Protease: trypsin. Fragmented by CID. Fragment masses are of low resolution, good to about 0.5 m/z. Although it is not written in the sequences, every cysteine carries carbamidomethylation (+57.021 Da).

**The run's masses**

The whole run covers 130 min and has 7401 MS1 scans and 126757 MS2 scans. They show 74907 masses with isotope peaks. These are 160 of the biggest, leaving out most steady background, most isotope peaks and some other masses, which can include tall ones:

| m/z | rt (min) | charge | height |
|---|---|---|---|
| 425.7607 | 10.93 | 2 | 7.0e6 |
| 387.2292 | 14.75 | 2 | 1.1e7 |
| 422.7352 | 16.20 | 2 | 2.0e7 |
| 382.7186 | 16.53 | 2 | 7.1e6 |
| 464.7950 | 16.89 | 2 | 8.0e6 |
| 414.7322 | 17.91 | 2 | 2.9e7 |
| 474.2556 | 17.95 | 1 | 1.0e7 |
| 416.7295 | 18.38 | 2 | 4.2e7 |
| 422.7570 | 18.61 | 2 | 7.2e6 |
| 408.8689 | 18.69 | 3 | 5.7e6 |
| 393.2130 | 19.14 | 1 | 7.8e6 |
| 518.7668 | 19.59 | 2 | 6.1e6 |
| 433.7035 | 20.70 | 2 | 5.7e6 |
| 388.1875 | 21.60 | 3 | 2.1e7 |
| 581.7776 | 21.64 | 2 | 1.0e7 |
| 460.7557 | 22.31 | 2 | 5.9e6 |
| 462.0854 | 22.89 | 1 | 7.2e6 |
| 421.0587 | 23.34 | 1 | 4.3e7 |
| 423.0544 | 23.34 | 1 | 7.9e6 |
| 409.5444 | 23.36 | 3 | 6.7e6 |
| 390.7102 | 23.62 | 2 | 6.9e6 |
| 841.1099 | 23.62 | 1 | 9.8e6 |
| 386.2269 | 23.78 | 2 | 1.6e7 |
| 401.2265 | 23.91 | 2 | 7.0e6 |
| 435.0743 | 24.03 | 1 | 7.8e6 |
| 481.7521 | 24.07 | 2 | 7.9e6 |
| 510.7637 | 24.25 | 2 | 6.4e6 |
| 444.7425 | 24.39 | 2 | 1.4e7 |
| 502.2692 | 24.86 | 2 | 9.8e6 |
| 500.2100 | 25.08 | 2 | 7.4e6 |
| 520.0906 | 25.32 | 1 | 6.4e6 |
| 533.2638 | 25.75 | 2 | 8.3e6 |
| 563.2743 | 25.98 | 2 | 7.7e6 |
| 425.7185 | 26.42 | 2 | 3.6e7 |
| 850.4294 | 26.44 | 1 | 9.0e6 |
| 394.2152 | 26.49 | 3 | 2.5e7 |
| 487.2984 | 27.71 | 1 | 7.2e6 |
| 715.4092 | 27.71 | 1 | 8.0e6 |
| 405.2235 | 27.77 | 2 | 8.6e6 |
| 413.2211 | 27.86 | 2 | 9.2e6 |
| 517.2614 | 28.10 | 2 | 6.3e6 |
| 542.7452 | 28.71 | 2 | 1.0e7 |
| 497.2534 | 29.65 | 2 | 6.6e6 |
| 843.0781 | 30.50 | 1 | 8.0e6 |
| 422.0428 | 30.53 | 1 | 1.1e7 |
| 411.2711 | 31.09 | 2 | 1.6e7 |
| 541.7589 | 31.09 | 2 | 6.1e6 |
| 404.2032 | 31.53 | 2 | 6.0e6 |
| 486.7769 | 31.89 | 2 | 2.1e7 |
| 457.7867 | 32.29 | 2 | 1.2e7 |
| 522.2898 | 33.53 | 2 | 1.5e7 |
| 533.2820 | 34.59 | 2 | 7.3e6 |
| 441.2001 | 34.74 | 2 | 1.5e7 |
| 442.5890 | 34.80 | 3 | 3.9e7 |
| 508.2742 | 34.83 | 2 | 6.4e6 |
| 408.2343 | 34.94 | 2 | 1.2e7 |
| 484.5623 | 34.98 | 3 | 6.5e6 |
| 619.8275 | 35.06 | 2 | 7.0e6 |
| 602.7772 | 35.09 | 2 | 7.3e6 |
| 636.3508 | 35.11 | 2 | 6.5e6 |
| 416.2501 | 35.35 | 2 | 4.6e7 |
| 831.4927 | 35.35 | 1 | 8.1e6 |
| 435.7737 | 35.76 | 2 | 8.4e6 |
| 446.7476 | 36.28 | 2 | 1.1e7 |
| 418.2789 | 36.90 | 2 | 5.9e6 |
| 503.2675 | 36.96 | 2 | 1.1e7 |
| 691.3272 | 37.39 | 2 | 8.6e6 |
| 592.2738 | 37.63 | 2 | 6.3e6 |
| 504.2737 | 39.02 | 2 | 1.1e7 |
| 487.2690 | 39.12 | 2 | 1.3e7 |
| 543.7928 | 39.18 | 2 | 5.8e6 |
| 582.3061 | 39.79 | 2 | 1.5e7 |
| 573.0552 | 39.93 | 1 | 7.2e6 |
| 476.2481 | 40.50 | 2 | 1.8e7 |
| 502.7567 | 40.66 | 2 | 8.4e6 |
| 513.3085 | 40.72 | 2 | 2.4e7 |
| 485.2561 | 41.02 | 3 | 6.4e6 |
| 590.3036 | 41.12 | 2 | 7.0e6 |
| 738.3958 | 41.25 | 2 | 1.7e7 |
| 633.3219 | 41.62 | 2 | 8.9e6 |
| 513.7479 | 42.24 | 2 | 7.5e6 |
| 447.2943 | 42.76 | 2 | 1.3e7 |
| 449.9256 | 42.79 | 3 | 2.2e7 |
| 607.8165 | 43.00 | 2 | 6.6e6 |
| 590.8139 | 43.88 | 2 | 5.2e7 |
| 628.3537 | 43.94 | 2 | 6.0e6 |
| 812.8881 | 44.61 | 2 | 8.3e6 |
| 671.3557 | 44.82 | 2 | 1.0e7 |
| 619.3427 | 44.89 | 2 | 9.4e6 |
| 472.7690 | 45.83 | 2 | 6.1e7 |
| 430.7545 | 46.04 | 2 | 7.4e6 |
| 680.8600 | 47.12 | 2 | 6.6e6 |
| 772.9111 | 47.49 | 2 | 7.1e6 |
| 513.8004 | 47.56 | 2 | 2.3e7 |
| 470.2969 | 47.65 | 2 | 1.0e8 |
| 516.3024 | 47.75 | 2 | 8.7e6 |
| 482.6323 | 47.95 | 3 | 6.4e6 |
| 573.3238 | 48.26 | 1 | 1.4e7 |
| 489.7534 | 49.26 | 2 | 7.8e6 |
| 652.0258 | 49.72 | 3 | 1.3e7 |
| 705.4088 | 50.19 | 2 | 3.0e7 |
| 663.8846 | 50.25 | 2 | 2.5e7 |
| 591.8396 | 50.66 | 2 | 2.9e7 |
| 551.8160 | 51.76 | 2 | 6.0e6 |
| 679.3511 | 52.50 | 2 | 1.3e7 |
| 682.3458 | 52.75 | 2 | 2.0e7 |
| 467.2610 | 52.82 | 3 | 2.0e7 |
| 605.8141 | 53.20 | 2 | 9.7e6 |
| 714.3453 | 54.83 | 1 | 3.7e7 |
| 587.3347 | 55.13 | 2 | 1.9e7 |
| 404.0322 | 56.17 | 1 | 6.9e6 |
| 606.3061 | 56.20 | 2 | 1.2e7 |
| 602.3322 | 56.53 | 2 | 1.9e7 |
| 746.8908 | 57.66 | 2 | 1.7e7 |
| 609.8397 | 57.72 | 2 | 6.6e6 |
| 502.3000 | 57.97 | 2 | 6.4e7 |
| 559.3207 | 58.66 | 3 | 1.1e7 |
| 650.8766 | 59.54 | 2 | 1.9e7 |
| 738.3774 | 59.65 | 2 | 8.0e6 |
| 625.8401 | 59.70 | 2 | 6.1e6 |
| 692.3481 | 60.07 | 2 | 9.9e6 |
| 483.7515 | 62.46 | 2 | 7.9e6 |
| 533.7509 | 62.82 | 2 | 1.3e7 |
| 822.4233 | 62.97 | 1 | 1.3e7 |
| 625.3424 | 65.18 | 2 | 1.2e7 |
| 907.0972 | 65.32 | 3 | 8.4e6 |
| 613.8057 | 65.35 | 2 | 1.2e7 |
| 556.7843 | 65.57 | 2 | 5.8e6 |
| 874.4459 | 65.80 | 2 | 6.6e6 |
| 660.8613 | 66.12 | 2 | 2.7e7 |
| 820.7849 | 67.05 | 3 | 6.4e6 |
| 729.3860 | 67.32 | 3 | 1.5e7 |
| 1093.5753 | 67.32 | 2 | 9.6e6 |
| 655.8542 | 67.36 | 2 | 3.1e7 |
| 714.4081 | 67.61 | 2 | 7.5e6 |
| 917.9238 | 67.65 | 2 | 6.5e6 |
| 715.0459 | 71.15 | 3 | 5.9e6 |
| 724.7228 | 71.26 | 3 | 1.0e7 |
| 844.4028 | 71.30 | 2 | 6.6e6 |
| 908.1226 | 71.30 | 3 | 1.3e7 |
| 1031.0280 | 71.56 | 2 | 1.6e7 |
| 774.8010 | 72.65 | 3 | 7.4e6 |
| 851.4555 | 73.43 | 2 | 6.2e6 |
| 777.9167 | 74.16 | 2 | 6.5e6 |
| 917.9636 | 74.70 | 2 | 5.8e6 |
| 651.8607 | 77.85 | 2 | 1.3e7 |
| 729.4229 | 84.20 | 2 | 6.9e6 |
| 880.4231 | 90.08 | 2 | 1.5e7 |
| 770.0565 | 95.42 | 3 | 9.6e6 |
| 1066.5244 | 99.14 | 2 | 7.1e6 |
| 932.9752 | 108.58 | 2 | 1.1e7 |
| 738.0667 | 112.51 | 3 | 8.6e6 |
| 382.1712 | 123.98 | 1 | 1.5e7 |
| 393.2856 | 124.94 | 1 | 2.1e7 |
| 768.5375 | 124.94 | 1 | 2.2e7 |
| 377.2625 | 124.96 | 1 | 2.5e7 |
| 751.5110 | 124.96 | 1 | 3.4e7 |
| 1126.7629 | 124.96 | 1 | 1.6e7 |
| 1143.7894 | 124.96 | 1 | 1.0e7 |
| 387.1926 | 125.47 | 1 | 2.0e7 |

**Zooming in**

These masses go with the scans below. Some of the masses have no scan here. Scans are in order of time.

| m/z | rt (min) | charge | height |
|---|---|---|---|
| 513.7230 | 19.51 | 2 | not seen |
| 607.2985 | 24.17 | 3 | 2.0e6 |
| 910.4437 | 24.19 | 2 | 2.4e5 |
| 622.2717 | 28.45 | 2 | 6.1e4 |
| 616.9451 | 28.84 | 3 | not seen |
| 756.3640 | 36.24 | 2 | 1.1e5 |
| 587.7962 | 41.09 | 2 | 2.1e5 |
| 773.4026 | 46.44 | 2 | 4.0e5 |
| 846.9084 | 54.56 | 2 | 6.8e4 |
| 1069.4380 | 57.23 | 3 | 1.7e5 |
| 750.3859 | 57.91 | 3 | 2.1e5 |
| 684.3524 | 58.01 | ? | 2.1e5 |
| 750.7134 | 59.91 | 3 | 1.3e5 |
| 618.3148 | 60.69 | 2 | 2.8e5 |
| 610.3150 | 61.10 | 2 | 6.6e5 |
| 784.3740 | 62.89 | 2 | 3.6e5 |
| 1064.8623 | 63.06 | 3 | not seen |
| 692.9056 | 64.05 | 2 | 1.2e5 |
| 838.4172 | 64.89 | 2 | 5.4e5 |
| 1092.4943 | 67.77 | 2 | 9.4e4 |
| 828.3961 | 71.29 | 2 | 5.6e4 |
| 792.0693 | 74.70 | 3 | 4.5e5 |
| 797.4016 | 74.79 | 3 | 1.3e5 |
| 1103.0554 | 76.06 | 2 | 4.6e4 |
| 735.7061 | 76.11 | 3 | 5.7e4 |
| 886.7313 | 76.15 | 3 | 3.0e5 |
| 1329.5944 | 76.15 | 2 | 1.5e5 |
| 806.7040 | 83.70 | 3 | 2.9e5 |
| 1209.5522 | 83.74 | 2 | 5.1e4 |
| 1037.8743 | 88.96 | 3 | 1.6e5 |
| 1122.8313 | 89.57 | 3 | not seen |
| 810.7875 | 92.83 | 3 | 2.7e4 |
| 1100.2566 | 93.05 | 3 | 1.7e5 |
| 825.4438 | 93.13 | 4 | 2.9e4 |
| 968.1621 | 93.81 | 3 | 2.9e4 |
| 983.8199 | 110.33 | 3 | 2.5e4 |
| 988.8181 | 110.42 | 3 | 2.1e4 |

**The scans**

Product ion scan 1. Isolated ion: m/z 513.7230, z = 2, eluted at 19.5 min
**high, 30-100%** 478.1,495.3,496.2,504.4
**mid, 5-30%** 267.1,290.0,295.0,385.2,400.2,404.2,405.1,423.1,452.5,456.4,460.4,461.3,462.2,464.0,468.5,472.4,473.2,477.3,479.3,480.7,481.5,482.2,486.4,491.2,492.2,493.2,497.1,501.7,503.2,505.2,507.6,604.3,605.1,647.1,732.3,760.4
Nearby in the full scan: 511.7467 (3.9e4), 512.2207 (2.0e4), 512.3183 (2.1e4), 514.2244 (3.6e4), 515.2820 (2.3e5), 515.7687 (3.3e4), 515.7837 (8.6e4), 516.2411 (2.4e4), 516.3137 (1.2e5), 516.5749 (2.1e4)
Shortlist: no reliable match

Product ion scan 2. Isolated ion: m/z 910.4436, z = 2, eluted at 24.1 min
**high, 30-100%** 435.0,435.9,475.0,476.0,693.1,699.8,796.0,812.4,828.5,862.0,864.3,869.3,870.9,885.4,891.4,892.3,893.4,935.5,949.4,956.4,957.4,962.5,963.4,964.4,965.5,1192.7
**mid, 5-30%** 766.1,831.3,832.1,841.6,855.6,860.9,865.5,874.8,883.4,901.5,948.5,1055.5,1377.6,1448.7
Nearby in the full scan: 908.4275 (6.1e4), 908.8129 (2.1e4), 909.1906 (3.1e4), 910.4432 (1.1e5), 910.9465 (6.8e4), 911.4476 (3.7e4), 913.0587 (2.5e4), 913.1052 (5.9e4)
Shortlist:
  SAAPAETHVAPSEEAPQK	fairly high
What each peak is: y8 = 885.4, y9 = 956.4, y10 = 1055.5, y11 = 1192.7, y15(2+) = 796.0, y16(2+) = 831.3, b9 = 864.3, b10 = 935.5, b14 = 1377.6, b15 = 1448.7, parent-H2O(2+) = 901.5, b9 M+1 = 865.5, y9 M+1 = 957.4

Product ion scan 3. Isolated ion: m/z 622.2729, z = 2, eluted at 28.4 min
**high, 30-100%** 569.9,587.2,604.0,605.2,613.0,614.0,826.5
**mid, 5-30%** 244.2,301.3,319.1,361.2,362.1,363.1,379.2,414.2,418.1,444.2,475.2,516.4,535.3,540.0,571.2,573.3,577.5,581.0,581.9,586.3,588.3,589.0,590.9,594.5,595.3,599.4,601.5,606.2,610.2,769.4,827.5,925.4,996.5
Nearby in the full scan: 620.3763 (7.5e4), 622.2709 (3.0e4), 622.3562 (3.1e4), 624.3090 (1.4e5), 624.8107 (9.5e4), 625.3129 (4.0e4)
Shortlist:
  SCAVGFSGDSTR	high
What each peak is: y5 = 535.3, y7 = 769.4, y8 = 826.5, y9 = 925.4, y10 = 996.5, b3 = 319.1, b4 = 418.1, b5 = 475.2, y11-H2O(2+) = 569.9, parent-H2O(2+) = 613.0, y8 M+1 = 827.5

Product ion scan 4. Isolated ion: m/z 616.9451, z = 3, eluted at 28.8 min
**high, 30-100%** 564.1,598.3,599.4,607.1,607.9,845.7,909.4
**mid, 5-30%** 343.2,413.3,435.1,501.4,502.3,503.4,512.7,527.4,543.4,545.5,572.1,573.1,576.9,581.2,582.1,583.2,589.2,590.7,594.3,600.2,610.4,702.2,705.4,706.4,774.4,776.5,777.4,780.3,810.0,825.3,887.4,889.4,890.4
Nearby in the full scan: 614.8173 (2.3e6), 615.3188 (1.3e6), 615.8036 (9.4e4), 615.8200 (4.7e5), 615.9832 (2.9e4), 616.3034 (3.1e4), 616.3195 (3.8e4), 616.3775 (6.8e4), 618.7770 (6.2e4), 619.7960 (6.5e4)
Shortlist:
  SAASQLHLSGAGDDGSCSK with an M+1 precursor	medium
What each peak is: y8 = 825.3, y8(2+) = 413.3, y16(2+) = 810.0, y17(2+) = 845.7, y17(3+) = 564.1, b13(2+) = 598.3

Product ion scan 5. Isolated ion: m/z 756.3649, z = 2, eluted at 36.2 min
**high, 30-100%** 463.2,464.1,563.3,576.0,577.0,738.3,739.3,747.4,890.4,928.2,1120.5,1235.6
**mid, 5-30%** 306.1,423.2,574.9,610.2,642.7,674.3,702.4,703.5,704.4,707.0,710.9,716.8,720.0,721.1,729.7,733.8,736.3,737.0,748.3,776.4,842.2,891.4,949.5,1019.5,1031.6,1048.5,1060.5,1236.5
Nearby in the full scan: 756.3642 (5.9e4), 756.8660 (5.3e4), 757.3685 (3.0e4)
Shortlist:
  LYDTENNVVTESK	high
What each peak is: y4 = 464.1, y5 = 563.3, y7 = 776.4, y8 = 890.4, y9 = 1019.5, y10 = 1120.5, y11 = 1235.6, b6 = 736.3, b8 = 949.5, b9 = 1048.5, parent-H2O(2+) = 747.4, y8 M+1 = 891.4, y11 M+1 = 1236.5

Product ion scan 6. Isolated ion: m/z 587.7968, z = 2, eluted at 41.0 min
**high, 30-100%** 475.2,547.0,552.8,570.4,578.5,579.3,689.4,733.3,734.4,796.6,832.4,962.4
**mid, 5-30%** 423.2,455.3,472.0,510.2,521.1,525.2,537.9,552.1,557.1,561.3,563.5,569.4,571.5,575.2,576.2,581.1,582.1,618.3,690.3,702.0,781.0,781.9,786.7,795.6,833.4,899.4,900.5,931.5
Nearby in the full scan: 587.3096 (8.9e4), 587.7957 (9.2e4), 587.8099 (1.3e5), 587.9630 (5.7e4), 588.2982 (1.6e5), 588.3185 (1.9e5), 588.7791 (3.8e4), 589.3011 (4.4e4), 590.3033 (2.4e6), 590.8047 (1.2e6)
Shortlist:
  IVSWAAAEGDR	fairly high
What each peak is: y5 = 547.0, y6 = 618.3, y7 = 689.4, y9 = 962.4, parent-H2O(2+) = 578.5, y7 M+1 = 690.3

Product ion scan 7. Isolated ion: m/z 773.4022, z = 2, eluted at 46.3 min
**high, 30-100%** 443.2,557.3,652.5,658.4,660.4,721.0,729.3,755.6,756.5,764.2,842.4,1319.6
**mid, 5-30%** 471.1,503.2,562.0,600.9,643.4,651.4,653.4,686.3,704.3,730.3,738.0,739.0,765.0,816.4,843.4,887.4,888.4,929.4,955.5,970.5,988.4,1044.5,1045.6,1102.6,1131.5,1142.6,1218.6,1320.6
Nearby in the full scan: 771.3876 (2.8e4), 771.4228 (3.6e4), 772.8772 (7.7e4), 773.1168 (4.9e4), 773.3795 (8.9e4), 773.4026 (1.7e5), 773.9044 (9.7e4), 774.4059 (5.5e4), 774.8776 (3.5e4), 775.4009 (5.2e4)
Shortlist:
  IITSSDSPLEVEAGK	high
What each peak is: y5 = 503.2, y8 = 842.4, y9 = 929.4, y10 = 1044.5, y11 = 1131.5, y12 = 1218.6, y13 = 1319.6, y13(2+) = 660.4, b7 = 704.3, b11 = 1142.6, y12-H2O(2+) = 600.9, y13-H2O(2+) = 651.4, b7-H2O = 686.3, parent-H2O(2+) = 764.2, y8 M+1 = 843.4, y10 M+1 = 1045.6, y13 M+1 = 1320.6

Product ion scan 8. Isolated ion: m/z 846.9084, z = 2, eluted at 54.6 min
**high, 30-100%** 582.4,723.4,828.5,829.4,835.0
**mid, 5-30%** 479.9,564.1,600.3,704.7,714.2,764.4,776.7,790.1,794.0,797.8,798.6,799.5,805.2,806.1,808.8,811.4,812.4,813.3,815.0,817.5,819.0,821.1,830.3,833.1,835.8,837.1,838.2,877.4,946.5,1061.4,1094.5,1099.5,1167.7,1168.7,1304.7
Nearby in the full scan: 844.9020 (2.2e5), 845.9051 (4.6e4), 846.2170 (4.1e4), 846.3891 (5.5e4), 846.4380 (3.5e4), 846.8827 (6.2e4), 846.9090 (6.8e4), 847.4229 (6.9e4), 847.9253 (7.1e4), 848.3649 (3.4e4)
Shortlist:
  LM[Oxidation]GADENSDELTILR	low
What each peak is: y8 = 946.5, y11 = 1304.7, b10-NH3 = 1061.4, parent-H2O(2+) = 838.2

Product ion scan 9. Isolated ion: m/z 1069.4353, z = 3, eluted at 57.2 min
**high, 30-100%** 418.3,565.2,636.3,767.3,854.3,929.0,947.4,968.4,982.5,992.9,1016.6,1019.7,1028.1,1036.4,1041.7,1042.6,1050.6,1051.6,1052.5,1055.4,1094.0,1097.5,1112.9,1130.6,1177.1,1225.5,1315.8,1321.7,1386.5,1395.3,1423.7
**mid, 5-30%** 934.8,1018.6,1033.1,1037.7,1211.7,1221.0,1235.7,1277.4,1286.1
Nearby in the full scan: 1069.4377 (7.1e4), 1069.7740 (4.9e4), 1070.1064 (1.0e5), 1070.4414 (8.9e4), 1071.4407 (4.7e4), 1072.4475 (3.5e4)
Shortlist:
  NHPLDCPICDQGGECDLQDQSMAFGADR	high
What each peak is: y4 = 418.3, y5 = 565.2, y6 = 636.3, y7 = 767.3, y8 = 854.3, y9 = 982.5, y10 = 1097.5, y11 = 1225.5, y17(2+) = 929.0, y18(2+) = 992.9, y19(2+) = 1050.6, y20(2+) = 1130.6, y22(2+) = 1235.7, y23(2+) = 1315.8, b8 = 947.4, b16(2+) = 934.8, b18(2+) = 1055.4, b19(2+) = 1112.9, b20(2+) = 1177.1, b22(2+) = 1286.1, b23(2+) = 1321.7, b24(2+) = 1395.3, b25(2+) = 1423.7, b21-H2O(2+) = 1211.7, b22-H2O(2+) or b22-NH3(2+) = 1277.4

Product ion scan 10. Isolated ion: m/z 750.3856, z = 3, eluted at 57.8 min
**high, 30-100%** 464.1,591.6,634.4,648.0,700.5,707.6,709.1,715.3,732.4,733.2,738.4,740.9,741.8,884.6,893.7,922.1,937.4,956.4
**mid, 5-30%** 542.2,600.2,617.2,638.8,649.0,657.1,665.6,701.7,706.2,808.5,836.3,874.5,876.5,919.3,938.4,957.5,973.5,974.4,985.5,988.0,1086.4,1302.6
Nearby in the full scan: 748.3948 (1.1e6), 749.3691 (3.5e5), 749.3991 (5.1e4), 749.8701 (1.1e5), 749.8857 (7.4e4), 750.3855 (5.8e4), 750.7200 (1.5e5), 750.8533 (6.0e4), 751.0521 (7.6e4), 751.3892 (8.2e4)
Shortlist:
  IQTDKDNGIITITDSGIGMTR	fairly high
What each peak is: y4 = 464.1, y6 = 634.4, y8 = 836.3, y9 = 937.4, b9 = 985.5, b11(2+) = 600.2, b12(2+) = 657.1, b13(2+) = 707.6, b15(2+) = 808.5, b17(2+) = 893.7, b18(2+) = 922.1, b19(2+) = 988.0, y6-NH3 = 617.2, y9-H2O = 919.3, b12-H2O(2+) = 648.0, b17-H2O(2+) = 884.6, y9 M+1 = 938.4

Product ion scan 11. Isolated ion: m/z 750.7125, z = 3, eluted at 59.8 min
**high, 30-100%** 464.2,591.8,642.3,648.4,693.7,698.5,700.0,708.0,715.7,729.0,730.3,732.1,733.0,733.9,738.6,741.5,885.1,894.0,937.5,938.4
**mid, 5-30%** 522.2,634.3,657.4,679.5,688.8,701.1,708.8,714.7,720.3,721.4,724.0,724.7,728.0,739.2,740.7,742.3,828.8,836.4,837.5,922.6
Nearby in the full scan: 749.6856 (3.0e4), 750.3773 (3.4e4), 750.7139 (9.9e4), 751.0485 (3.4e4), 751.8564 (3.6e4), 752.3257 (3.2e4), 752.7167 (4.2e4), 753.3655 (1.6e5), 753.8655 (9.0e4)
Relative to scan 10, the neutral mass is about 0.98 Da heavier. Recurring here: that scan's b12(2+), b13(2+), b17(2+), b18(2+), y4, y6, y8 and y9.
Shortlist:
  IQTDKDN[Deamidated]GIITITDSGIGMTR	medium
What each peak is: y4 = 464.2, y6 = 634.3, y7 = 721.4, y8 = 836.4, y9 = 937.5, b12(2+) = 657.4, b13(2+) = 708.0, b17(2+) = 894.0, b18(2+) = 922.6, y9 M+1 = 938.4

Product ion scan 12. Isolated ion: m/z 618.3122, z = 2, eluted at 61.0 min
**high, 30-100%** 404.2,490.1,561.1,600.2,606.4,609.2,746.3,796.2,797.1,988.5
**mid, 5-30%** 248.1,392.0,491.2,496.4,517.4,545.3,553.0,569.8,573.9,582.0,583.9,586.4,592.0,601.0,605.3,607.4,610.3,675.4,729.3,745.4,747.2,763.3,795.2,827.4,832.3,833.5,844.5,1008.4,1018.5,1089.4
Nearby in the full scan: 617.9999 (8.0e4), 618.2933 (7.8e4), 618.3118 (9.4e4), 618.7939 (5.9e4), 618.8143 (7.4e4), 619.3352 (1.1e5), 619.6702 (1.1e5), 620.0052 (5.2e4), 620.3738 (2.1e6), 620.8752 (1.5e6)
Shortlist:
  DEM[Oxidation]VDIIGVTK	high
What each peak is: y2 = 248.1, y4 = 404.2, y5 = 517.4, y7 = 745.4, y8 = 844.5, y9(2+) = 496.4, y10(2+) = 561.1, b3 = 392.0, b4 = 491.2, b7 = 832.3, b9 = 988.5, b10 = 1089.4, parent-H2O(2+) = 609.2

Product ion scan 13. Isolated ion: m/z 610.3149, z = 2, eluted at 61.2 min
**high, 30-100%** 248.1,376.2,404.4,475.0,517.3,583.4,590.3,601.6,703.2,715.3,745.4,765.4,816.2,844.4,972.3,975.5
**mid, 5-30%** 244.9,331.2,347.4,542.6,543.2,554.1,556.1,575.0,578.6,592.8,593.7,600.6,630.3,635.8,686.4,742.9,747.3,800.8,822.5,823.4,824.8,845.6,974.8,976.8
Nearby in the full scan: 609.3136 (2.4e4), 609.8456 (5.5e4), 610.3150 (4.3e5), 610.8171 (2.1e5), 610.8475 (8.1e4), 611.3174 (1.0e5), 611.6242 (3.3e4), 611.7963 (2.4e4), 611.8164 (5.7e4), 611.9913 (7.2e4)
Compared with scan 12, this peptide measures about 15.99 Da lighter. The peaks in common include scan 12's y2, y4, y5, y7 and y8. Moved by the same mass: that scan's b3 to 376.2, b4 to 475.0, b7 to 816.2, b9 to 972.3.
Shortlist:
  DEMVDIIGVTK	high
What each peak is: y2 = 248.1, y4 = 404.4, y5 = 517.3, y6 = 630.3, y7 = 745.4, y8 = 844.4, y9 = 975.5, b2 = 244.9, b3 = 376.2, b4 = 475.0, b5 = 590.3, b6 = 703.2, b7 = 816.2, b9 = 972.3, parent-H2O(2+) = 601.6

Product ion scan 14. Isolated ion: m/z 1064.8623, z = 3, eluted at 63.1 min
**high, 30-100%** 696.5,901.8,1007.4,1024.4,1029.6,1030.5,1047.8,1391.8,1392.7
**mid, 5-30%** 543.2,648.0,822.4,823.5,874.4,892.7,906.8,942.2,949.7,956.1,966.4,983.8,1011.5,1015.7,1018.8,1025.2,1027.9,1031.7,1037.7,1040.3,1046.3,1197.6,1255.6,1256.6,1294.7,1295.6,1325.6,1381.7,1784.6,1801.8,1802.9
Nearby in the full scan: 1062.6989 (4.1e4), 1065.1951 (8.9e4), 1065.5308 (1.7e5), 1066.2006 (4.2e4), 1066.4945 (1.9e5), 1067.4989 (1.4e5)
Shortlist:
  [Gln->pyro-Glu]-QPIGTAAQGSEDKDYKEPPPAPLFEPGELK	low
What each peak is: y5 = 543.2, y9 = 1029.6, y11 = 1197.6, y12 = 1294.7, y12(2+) = 648.0, y13 = 1391.8, y13(2+) = 696.5, y16(2+) = 906.8, b14 = 1381.7, b17 = 1801.8, b17(2+) = 901.8, b18(2+) = 949.7, b25(2+) = 1325.6, y9-H2O = 1011.5, b17-H2O(2+) = 892.7, y18(2+) or y29(3+) = 1027.9, y9 M+1 = 1030.5, y12 M+1 = 1295.6, y13 M+1 = 1392.7, b17 M+1 = 1802.9

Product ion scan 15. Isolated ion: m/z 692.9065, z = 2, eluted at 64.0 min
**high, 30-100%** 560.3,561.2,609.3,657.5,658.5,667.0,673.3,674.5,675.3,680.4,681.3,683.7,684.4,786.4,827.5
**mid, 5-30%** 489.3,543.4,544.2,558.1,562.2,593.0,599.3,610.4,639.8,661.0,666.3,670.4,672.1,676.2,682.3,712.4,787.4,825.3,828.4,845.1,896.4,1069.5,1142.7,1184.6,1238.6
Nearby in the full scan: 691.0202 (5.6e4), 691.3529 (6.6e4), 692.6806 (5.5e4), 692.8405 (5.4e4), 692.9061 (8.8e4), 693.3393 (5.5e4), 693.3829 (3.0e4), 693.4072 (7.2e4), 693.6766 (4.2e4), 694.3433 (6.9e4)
Shortlist:
  LEDQILLAQITK	high
What each peak is: y4 = 489.3, y5 = 560.3, y6 = 673.3, y7 = 786.4, y10 = 1142.7, b5 = 599.3, b6 = 712.4, b7 = 825.3, b8 = 896.4, b11 = 1238.6, y5-NH3 = 543.4, parent-H2O(2+) = 683.7, y7 M+1 = 787.4

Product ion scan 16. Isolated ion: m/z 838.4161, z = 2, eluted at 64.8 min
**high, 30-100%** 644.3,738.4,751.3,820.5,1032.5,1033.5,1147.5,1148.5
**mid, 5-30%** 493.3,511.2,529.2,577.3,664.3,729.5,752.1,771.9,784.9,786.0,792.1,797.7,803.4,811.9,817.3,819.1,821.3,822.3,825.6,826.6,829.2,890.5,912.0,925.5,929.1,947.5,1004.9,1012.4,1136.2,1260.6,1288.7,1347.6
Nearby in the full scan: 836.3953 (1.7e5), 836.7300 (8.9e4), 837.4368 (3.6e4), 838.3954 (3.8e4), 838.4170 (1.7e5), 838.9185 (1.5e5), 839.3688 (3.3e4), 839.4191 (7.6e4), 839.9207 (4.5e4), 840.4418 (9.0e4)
Shortlist:
  SIQSLDPLASSSWER	high
What each peak is: y4 = 577.3, y5 = 664.3, y6 = 751.3, y7 = 822.3, y9 = 1032.5, y10 = 1147.5, y11 = 1260.6, y12 = 1347.6, y13(2+) = 738.4, b5 = 529.2, b6 = 644.3, b9 = 925.5, b10 = 1012.4, y13-H2O(2+) = 729.5, b5-H2O = 511.2, parent-H2O(2+) = 829.2, y6 M+1 = 752.1, y9 M+1 = 1033.5, y10 M+1 = 1148.5

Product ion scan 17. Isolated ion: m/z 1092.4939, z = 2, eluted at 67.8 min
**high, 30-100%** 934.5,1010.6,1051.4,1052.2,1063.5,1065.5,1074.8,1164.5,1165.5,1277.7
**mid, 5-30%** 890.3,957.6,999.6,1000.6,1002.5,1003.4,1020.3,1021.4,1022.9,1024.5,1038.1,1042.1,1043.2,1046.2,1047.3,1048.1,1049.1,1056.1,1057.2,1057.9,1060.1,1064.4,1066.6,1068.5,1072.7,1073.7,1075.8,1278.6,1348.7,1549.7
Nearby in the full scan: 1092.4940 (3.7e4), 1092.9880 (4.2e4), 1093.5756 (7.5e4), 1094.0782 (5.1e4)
Shortlist:
  GDFADENSAITESDIEETLK	fairly high
What each peak is: y8 = 934.5, y9 = 1063.5, y10 = 1164.5, y11 = 1277.7, y12 = 1348.7, y14 = 1549.7, b10 = 1020.3, b9-NH3 = 890.3, b10-H2O = 1002.5, b10 M+1 = 1021.4, y9 M+1 = 1064.4, y10 M+1 = 1165.5, y11 M+1 = 1278.6

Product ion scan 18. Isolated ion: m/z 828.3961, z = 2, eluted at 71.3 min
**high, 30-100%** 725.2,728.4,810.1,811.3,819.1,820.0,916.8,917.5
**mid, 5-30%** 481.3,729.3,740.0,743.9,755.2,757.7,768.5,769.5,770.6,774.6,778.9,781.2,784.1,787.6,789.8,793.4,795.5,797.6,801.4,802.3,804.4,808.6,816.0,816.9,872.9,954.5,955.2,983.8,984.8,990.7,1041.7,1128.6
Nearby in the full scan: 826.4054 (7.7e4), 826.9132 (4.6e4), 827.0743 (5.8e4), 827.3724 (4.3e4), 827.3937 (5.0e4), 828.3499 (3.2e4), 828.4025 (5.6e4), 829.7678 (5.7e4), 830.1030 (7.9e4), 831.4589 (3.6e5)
Shortlist: no reliable match

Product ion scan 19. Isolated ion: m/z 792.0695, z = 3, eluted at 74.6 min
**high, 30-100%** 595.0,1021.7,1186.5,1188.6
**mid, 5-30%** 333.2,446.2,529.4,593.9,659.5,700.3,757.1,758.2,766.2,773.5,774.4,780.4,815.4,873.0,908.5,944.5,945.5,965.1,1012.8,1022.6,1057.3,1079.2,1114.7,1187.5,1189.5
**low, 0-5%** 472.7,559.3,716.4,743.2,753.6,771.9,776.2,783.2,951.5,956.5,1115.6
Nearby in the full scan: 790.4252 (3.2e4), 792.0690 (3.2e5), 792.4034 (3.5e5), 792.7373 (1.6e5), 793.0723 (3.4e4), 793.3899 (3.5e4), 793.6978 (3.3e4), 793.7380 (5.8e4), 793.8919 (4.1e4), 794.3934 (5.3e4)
Shortlist:
  RVEAMIEDLEPFEGQALLDAK	high
What each peak is: y3 = 333.2, y4 = 446.2, y5 = 559.3, y8 = 815.4, y11 = 1188.6, y11(2+) = 595.0, y12(2+) = 659.5, y14(2+) = 773.5, b6 = 700.3, b9(2+) = 529.4, b10 = 1186.5, b10(2+) = 593.9, b13(2+) = 780.4, b15(2+) = 873.0, b16(2+) = 908.5, b17(2+) = 965.1, b18(2+) = 1021.7, b19(2+) = 1079.2, b20(2+) = 1114.7, y9 or b8 = 944.5, b10 M+1 = 1187.5, y11 M+1 = 1189.5

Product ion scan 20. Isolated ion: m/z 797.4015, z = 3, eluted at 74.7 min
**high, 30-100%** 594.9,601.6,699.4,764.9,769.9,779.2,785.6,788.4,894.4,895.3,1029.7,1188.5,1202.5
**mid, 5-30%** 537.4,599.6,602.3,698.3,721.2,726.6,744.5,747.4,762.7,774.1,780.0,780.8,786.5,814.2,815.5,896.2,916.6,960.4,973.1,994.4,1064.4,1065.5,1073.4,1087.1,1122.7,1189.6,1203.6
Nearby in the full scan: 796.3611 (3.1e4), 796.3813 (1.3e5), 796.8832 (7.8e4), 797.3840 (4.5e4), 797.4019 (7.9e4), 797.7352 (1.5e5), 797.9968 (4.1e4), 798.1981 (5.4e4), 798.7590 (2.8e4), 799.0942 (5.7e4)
Against scan 19, the neutral mass is about 16.00 Da heavier. The peaks in common include scan 19's y8, y11 and y11(2+). Shifted by that mass, divided by the ion's charge: scan 19's b10 to 1202.5, b10(2+) to 601.6, b13(2+) to 788.4, b16(2+) to 916.6, b17(2+) to 973.1.
Shortlist:
  RVEAM[Oxidation]IEDLEPFEGQALLDAK	high
What each peak is: y8 = 815.5, y11 = 1188.5, y11(2+) = 594.9, y16(2+) = 894.4, b8 = 960.4, b9 = 1073.4, b10 = 1202.5, b10(2+) = 601.6, b13(2+) = 788.4, b16(2+) = 916.6, b17(2+) = 973.1, b18(2+) = 1029.7, b19(2+) = 1087.1, b20(2+) = 1122.7, b6-H2O = 698.3, b6-NH3 = 699.4, b9(2+) or y10-H2O(2+) = 537.4, y11 M+1 = 1189.6, b10 M+1 = 1203.6

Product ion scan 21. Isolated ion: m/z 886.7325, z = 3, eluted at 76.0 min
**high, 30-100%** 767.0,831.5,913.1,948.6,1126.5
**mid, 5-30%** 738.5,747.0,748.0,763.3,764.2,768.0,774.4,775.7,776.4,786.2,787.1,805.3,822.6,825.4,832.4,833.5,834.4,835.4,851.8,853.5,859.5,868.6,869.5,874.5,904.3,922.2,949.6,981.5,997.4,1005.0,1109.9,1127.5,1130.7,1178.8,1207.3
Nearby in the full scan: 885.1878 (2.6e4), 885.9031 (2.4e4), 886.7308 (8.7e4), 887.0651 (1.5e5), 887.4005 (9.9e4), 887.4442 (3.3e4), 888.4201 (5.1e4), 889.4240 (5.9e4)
Shortlist:
  LEEDYIAYEGPDFNDLDENLQR	fairly high
What each peak is: y6 = 774.4, y12(2+) = 738.5, y13(2+) = 767.0, y14(2+) = 831.5, y15(2+) = 913.1, y16(2+) = 948.6, y17(2+) = 1005.0, b6 = 763.3, b7 = 834.4, b8 = 997.4, b9 = 1126.5, b20(2+) = 1178.8, b6 M+1 = 764.2, b7 M+1 = 835.4, b9 M+1 = 1127.5

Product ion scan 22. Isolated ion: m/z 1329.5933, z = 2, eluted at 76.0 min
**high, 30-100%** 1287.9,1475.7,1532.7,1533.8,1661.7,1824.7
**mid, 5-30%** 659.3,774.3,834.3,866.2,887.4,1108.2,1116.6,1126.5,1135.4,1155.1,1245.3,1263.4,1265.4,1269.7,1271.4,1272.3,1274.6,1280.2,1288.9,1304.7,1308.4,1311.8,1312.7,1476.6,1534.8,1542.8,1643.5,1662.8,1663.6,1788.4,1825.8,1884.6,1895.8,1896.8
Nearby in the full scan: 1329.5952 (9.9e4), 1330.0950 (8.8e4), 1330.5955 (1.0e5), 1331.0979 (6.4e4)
Same neutral mass as scan 21, in a different charge state and at about the same time. The peaks in common include scan 21's b7, b9 and y6.
Shortlist:
  LEEDYIAYEGPDFNDLDENLQR	high
What each peak is: y5 = 659.3, y6 = 774.3, y7 = 887.4, y9 = 1116.6, y10 = 1263.4, y12 = 1475.7, y13 = 1532.7, y14 = 1661.7, y15 = 1824.7, y16 = 1895.8, b7 = 834.3, b9 = 1126.5, y12 M+1 = 1476.6, y13 M+1 = 1533.8, y14 M+1 = 1662.8, y15 M+1 = 1825.8, y16 M+1 = 1896.8

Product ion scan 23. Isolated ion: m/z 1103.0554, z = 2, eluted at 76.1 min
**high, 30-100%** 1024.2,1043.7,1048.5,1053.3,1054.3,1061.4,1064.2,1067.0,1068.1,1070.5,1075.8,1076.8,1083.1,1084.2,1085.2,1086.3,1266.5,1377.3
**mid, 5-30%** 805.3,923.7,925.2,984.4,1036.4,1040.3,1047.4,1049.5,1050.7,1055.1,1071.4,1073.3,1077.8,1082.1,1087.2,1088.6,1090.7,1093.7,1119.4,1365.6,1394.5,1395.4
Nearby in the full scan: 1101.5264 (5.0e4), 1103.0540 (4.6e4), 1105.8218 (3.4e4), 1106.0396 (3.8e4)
Shortlist:
  AAVDPSTVVVFAENPDAEFVK	fairly high
What each peak is: y7 = 805.3, y9 = 1048.5, y10 = 1119.4, y11 = 1266.5, y12 = 1365.6, y17(2+) = 925.2, y9 M+1 = 1049.5

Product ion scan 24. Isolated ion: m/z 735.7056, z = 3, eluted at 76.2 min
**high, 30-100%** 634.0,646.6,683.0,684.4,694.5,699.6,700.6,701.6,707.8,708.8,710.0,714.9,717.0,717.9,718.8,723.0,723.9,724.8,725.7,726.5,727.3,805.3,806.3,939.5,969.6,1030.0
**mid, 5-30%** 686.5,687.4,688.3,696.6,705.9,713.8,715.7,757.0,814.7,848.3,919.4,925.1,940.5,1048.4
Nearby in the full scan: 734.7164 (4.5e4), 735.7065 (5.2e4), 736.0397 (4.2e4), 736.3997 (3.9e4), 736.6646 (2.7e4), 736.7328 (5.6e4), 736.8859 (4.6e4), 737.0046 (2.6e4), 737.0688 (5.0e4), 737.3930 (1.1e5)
The same neutral mass as scan 23, in a different charge state and at about the same time. Recurring here: that scan's y7, y9 and y17(2+).
Shortlist:
  AAVDPSTVVVFAENPDAEFVK	fairly high
What each peak is: y7 = 805.3, y8 = 919.4, y9 = 1048.4, y11(2+) = 634.0, y17(2+) = 925.1, b10 = 939.5, b20(2+) = 1030.0, y7 M+1 = 806.3, b10 M+1 = 940.5

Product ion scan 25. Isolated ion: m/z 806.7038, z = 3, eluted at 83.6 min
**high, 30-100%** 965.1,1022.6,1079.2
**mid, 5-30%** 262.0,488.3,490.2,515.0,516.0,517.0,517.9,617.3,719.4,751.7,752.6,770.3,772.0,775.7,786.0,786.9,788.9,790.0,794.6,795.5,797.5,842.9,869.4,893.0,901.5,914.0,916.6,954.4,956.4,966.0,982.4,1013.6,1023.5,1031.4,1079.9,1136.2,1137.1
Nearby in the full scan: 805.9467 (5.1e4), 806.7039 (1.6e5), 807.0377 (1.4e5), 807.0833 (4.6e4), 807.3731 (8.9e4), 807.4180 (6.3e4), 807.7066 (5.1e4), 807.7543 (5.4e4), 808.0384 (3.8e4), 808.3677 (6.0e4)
Shortlist:
  FNLDPFSEHNDADLWEALER	fairly high
What each peak is: y4 = 488.3, y5 = 617.3, y8 = 1031.4, y14(2+) = 842.9, y16(2+) = 965.1, y17(2+) = 1022.6, y18(2+) = 1079.2, y19(2+) = 1136.2, b2 = 262.0, b4 = 490.2, b15(2+) = 901.5, y15(2+) or y7 = 916.6

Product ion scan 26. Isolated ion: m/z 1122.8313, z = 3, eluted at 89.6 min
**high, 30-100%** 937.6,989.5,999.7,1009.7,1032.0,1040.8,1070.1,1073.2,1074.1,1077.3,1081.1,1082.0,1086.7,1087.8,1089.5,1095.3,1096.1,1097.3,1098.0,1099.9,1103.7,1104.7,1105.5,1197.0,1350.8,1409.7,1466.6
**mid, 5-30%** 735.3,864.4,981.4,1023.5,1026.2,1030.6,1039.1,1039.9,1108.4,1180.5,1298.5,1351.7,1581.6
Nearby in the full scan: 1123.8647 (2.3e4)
Shortlist:
  GGFSGLFPDSSDPAYLFAASNQDSAQWCDVR with an M+1 precursor	very low
What each peak is: y5 = 735.3, y19(2+) = 1099.9, y24(2+) = 1350.8

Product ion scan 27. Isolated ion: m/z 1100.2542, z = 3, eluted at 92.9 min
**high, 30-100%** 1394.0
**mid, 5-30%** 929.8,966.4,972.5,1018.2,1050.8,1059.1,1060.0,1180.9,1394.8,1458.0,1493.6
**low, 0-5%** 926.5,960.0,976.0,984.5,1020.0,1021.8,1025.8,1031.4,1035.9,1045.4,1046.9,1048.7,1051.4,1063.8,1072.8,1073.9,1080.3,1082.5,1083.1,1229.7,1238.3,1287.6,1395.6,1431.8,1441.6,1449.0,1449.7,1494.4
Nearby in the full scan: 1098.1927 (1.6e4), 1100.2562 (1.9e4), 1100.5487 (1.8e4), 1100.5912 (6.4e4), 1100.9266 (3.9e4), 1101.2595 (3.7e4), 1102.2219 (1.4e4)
Shortlist:
  ELAAQPDVDGFLVGGASLKPEFIDIINAATVK	fairly high
What each peak is: y24(2+) = 1238.3, y27(2+) = 1394.0, y28(2+) = 1458.0

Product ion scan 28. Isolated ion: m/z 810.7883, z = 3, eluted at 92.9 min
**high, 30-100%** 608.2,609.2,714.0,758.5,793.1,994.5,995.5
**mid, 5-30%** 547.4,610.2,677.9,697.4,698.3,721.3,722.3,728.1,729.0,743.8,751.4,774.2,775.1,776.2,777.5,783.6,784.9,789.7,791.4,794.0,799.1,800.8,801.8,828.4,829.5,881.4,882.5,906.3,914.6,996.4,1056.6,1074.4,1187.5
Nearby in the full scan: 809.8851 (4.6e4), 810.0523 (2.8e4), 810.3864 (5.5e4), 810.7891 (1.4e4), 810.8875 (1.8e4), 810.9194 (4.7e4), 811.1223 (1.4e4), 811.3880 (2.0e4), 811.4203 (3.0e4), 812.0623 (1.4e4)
Shortlist: no confident match

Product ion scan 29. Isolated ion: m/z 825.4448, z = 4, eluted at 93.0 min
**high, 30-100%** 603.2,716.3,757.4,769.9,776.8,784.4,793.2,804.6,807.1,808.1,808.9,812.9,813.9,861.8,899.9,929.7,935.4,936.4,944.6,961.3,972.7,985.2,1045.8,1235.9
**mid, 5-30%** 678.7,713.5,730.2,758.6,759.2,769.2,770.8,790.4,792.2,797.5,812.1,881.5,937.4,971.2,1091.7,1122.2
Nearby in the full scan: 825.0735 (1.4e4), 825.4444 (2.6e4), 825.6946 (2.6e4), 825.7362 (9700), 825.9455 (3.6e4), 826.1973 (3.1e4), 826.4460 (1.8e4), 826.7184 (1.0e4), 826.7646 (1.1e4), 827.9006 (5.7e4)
Shortlist:
  ELAAQPDVDGFLVGGASLKPEFIDIINAATVK	low
What each peak is: y6 = 603.2, y7 = 716.3, y9 = 944.6, y19(2+) = 972.7, y27(3+) = 929.7, b24(2+) = 1235.9

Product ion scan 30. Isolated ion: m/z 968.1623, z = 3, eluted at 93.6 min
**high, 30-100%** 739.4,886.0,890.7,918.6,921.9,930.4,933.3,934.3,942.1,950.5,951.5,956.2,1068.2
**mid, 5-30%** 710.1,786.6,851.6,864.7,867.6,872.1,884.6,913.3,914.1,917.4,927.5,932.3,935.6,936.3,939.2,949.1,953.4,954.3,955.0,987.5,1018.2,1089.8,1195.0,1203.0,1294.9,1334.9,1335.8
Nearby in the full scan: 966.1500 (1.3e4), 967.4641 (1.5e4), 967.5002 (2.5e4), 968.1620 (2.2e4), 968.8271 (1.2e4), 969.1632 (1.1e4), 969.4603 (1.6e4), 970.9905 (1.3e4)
Shortlist:
  TIPGNTLAVQADMPFSGLTTFGTSFLSK with an M+1 precursor	low
What each peak is: y7 = 739.4, y9 = 987.5, y17(2+) = 918.6, y18(2+) = 954.3, y19(2+) = 1018.2, b9 = 867.6, b26(2+) = 1334.9, b19-H2O(2+) = 949.1

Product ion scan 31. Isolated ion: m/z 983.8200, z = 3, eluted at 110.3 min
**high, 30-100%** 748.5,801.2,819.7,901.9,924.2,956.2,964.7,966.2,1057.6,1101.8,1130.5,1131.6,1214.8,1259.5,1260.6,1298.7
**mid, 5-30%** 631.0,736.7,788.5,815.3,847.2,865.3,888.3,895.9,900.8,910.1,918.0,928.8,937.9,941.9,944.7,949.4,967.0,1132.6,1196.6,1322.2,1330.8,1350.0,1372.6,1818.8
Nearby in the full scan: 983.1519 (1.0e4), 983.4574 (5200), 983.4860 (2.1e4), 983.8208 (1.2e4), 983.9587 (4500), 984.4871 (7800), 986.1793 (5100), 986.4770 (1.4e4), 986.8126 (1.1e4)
Shortlist:
  SDDMAPLFESLAAAGVLEPDAVLLSEMR with an M+2 precursor	fairly high
What each peak is: y6 = 748.5, y7 = 847.2, y10 = 1130.5, y11 = 1259.5, y12 = 1372.6, y13(2+) = 736.7, y23(2+) = 1214.8, b16(2+) = 788.5, b19-H2O(2+) or b19-NH3(2+) = 949.4, y10 M+1 = 1131.6, y11 M+1 = 1260.6

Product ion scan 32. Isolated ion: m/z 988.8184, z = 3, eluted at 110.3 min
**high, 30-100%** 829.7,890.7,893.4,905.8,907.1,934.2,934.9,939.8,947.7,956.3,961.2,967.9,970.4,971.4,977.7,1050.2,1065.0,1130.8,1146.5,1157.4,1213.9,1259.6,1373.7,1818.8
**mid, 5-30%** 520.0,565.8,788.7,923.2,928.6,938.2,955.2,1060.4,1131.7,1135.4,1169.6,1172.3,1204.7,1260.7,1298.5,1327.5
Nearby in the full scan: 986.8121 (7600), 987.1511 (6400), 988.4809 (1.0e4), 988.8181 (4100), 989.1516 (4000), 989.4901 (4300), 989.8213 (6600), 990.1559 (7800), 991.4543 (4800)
Shortlist: no reliable match

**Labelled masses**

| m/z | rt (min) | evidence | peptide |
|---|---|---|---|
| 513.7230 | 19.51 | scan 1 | unassigned |
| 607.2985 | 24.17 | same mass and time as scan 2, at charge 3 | SAAPAETHVAPSEEAPQK |
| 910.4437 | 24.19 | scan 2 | SAAPAETHVAPSEEAPQK |
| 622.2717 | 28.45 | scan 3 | SCAVGFSGDSTR |
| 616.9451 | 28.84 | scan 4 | SAASQLHLSGAGDDGSCSK with an M+1 precursor (uncertain) |
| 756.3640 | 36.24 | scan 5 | LYDTENNVVTESK |
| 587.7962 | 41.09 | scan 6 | IVSWAAAEGDR |
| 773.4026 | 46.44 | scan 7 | IITSSDSPLEVEAGK |
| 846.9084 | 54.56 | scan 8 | LM[Oxidation]GADENSDELTILR (uncertain) |
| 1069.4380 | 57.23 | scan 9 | NHPLDCPICDQGGECDLQDQSMAFGADR |
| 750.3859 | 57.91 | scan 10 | IQTDKDNGIITITDSGIGMTR |
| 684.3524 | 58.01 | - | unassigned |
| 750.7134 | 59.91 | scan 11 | IQTDKDN[Deamidated]GIITITDSGIGMTR (uncertain) |
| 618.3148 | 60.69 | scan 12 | DEM[Oxidation]VDIIGVTK |
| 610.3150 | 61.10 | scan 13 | DEMVDIIGVTK |
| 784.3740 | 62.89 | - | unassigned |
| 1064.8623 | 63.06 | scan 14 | [Gln->pyro-Glu]-QPIGTAAQGSEDKDYKEPPPAPLFEPGELK (uncertain) |
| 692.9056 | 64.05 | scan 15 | LEDQILLAQITK |
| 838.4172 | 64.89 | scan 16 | SIQSLDPLASSSWER |
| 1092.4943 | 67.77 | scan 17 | GDFADENSAITESDIEETLK |
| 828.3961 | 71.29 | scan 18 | unassigned |
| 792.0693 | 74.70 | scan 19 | RVEAMIEDLEPFEGQALLDAK |
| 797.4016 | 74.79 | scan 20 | RVEAM[Oxidation]IEDLEPFEGQALLDAK |
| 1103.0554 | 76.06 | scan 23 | AAVDPSTVVVFAENPDAEFVK |
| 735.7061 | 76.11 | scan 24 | AAVDPSTVVVFAENPDAEFVK |
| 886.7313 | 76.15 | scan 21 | LEEDYIAYEGPDFNDLDENLQR |
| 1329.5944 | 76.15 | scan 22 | LEEDYIAYEGPDFNDLDENLQR |
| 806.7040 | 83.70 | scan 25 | FNLDPFSEHNDADLWEALER |
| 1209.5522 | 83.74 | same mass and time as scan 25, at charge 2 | FNLDPFSEHNDADLWEALER |
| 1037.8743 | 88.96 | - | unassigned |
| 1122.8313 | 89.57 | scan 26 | GGFSGLFPDSSDPAYLFAASNQDSAQWCDVR with an M+1 precursor (only a guess) |
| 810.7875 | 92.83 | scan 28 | unassigned |
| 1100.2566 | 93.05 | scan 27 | ELAAQPDVDGFLVGGASLKPEFIDIINAATVK |
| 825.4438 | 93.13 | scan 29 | ELAAQPDVDGFLVGGASLKPEFIDIINAATVK (uncertain) |
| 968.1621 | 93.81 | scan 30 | TIPGNTLAVQADMPFSGLTTFGTSFLSK with an M+1 precursor (uncertain) |
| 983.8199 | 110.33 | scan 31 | SDDMAPLFESLAAAGVLEPDAVLLSEMR with an M+2 precursor |
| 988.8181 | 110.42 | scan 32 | unassigned |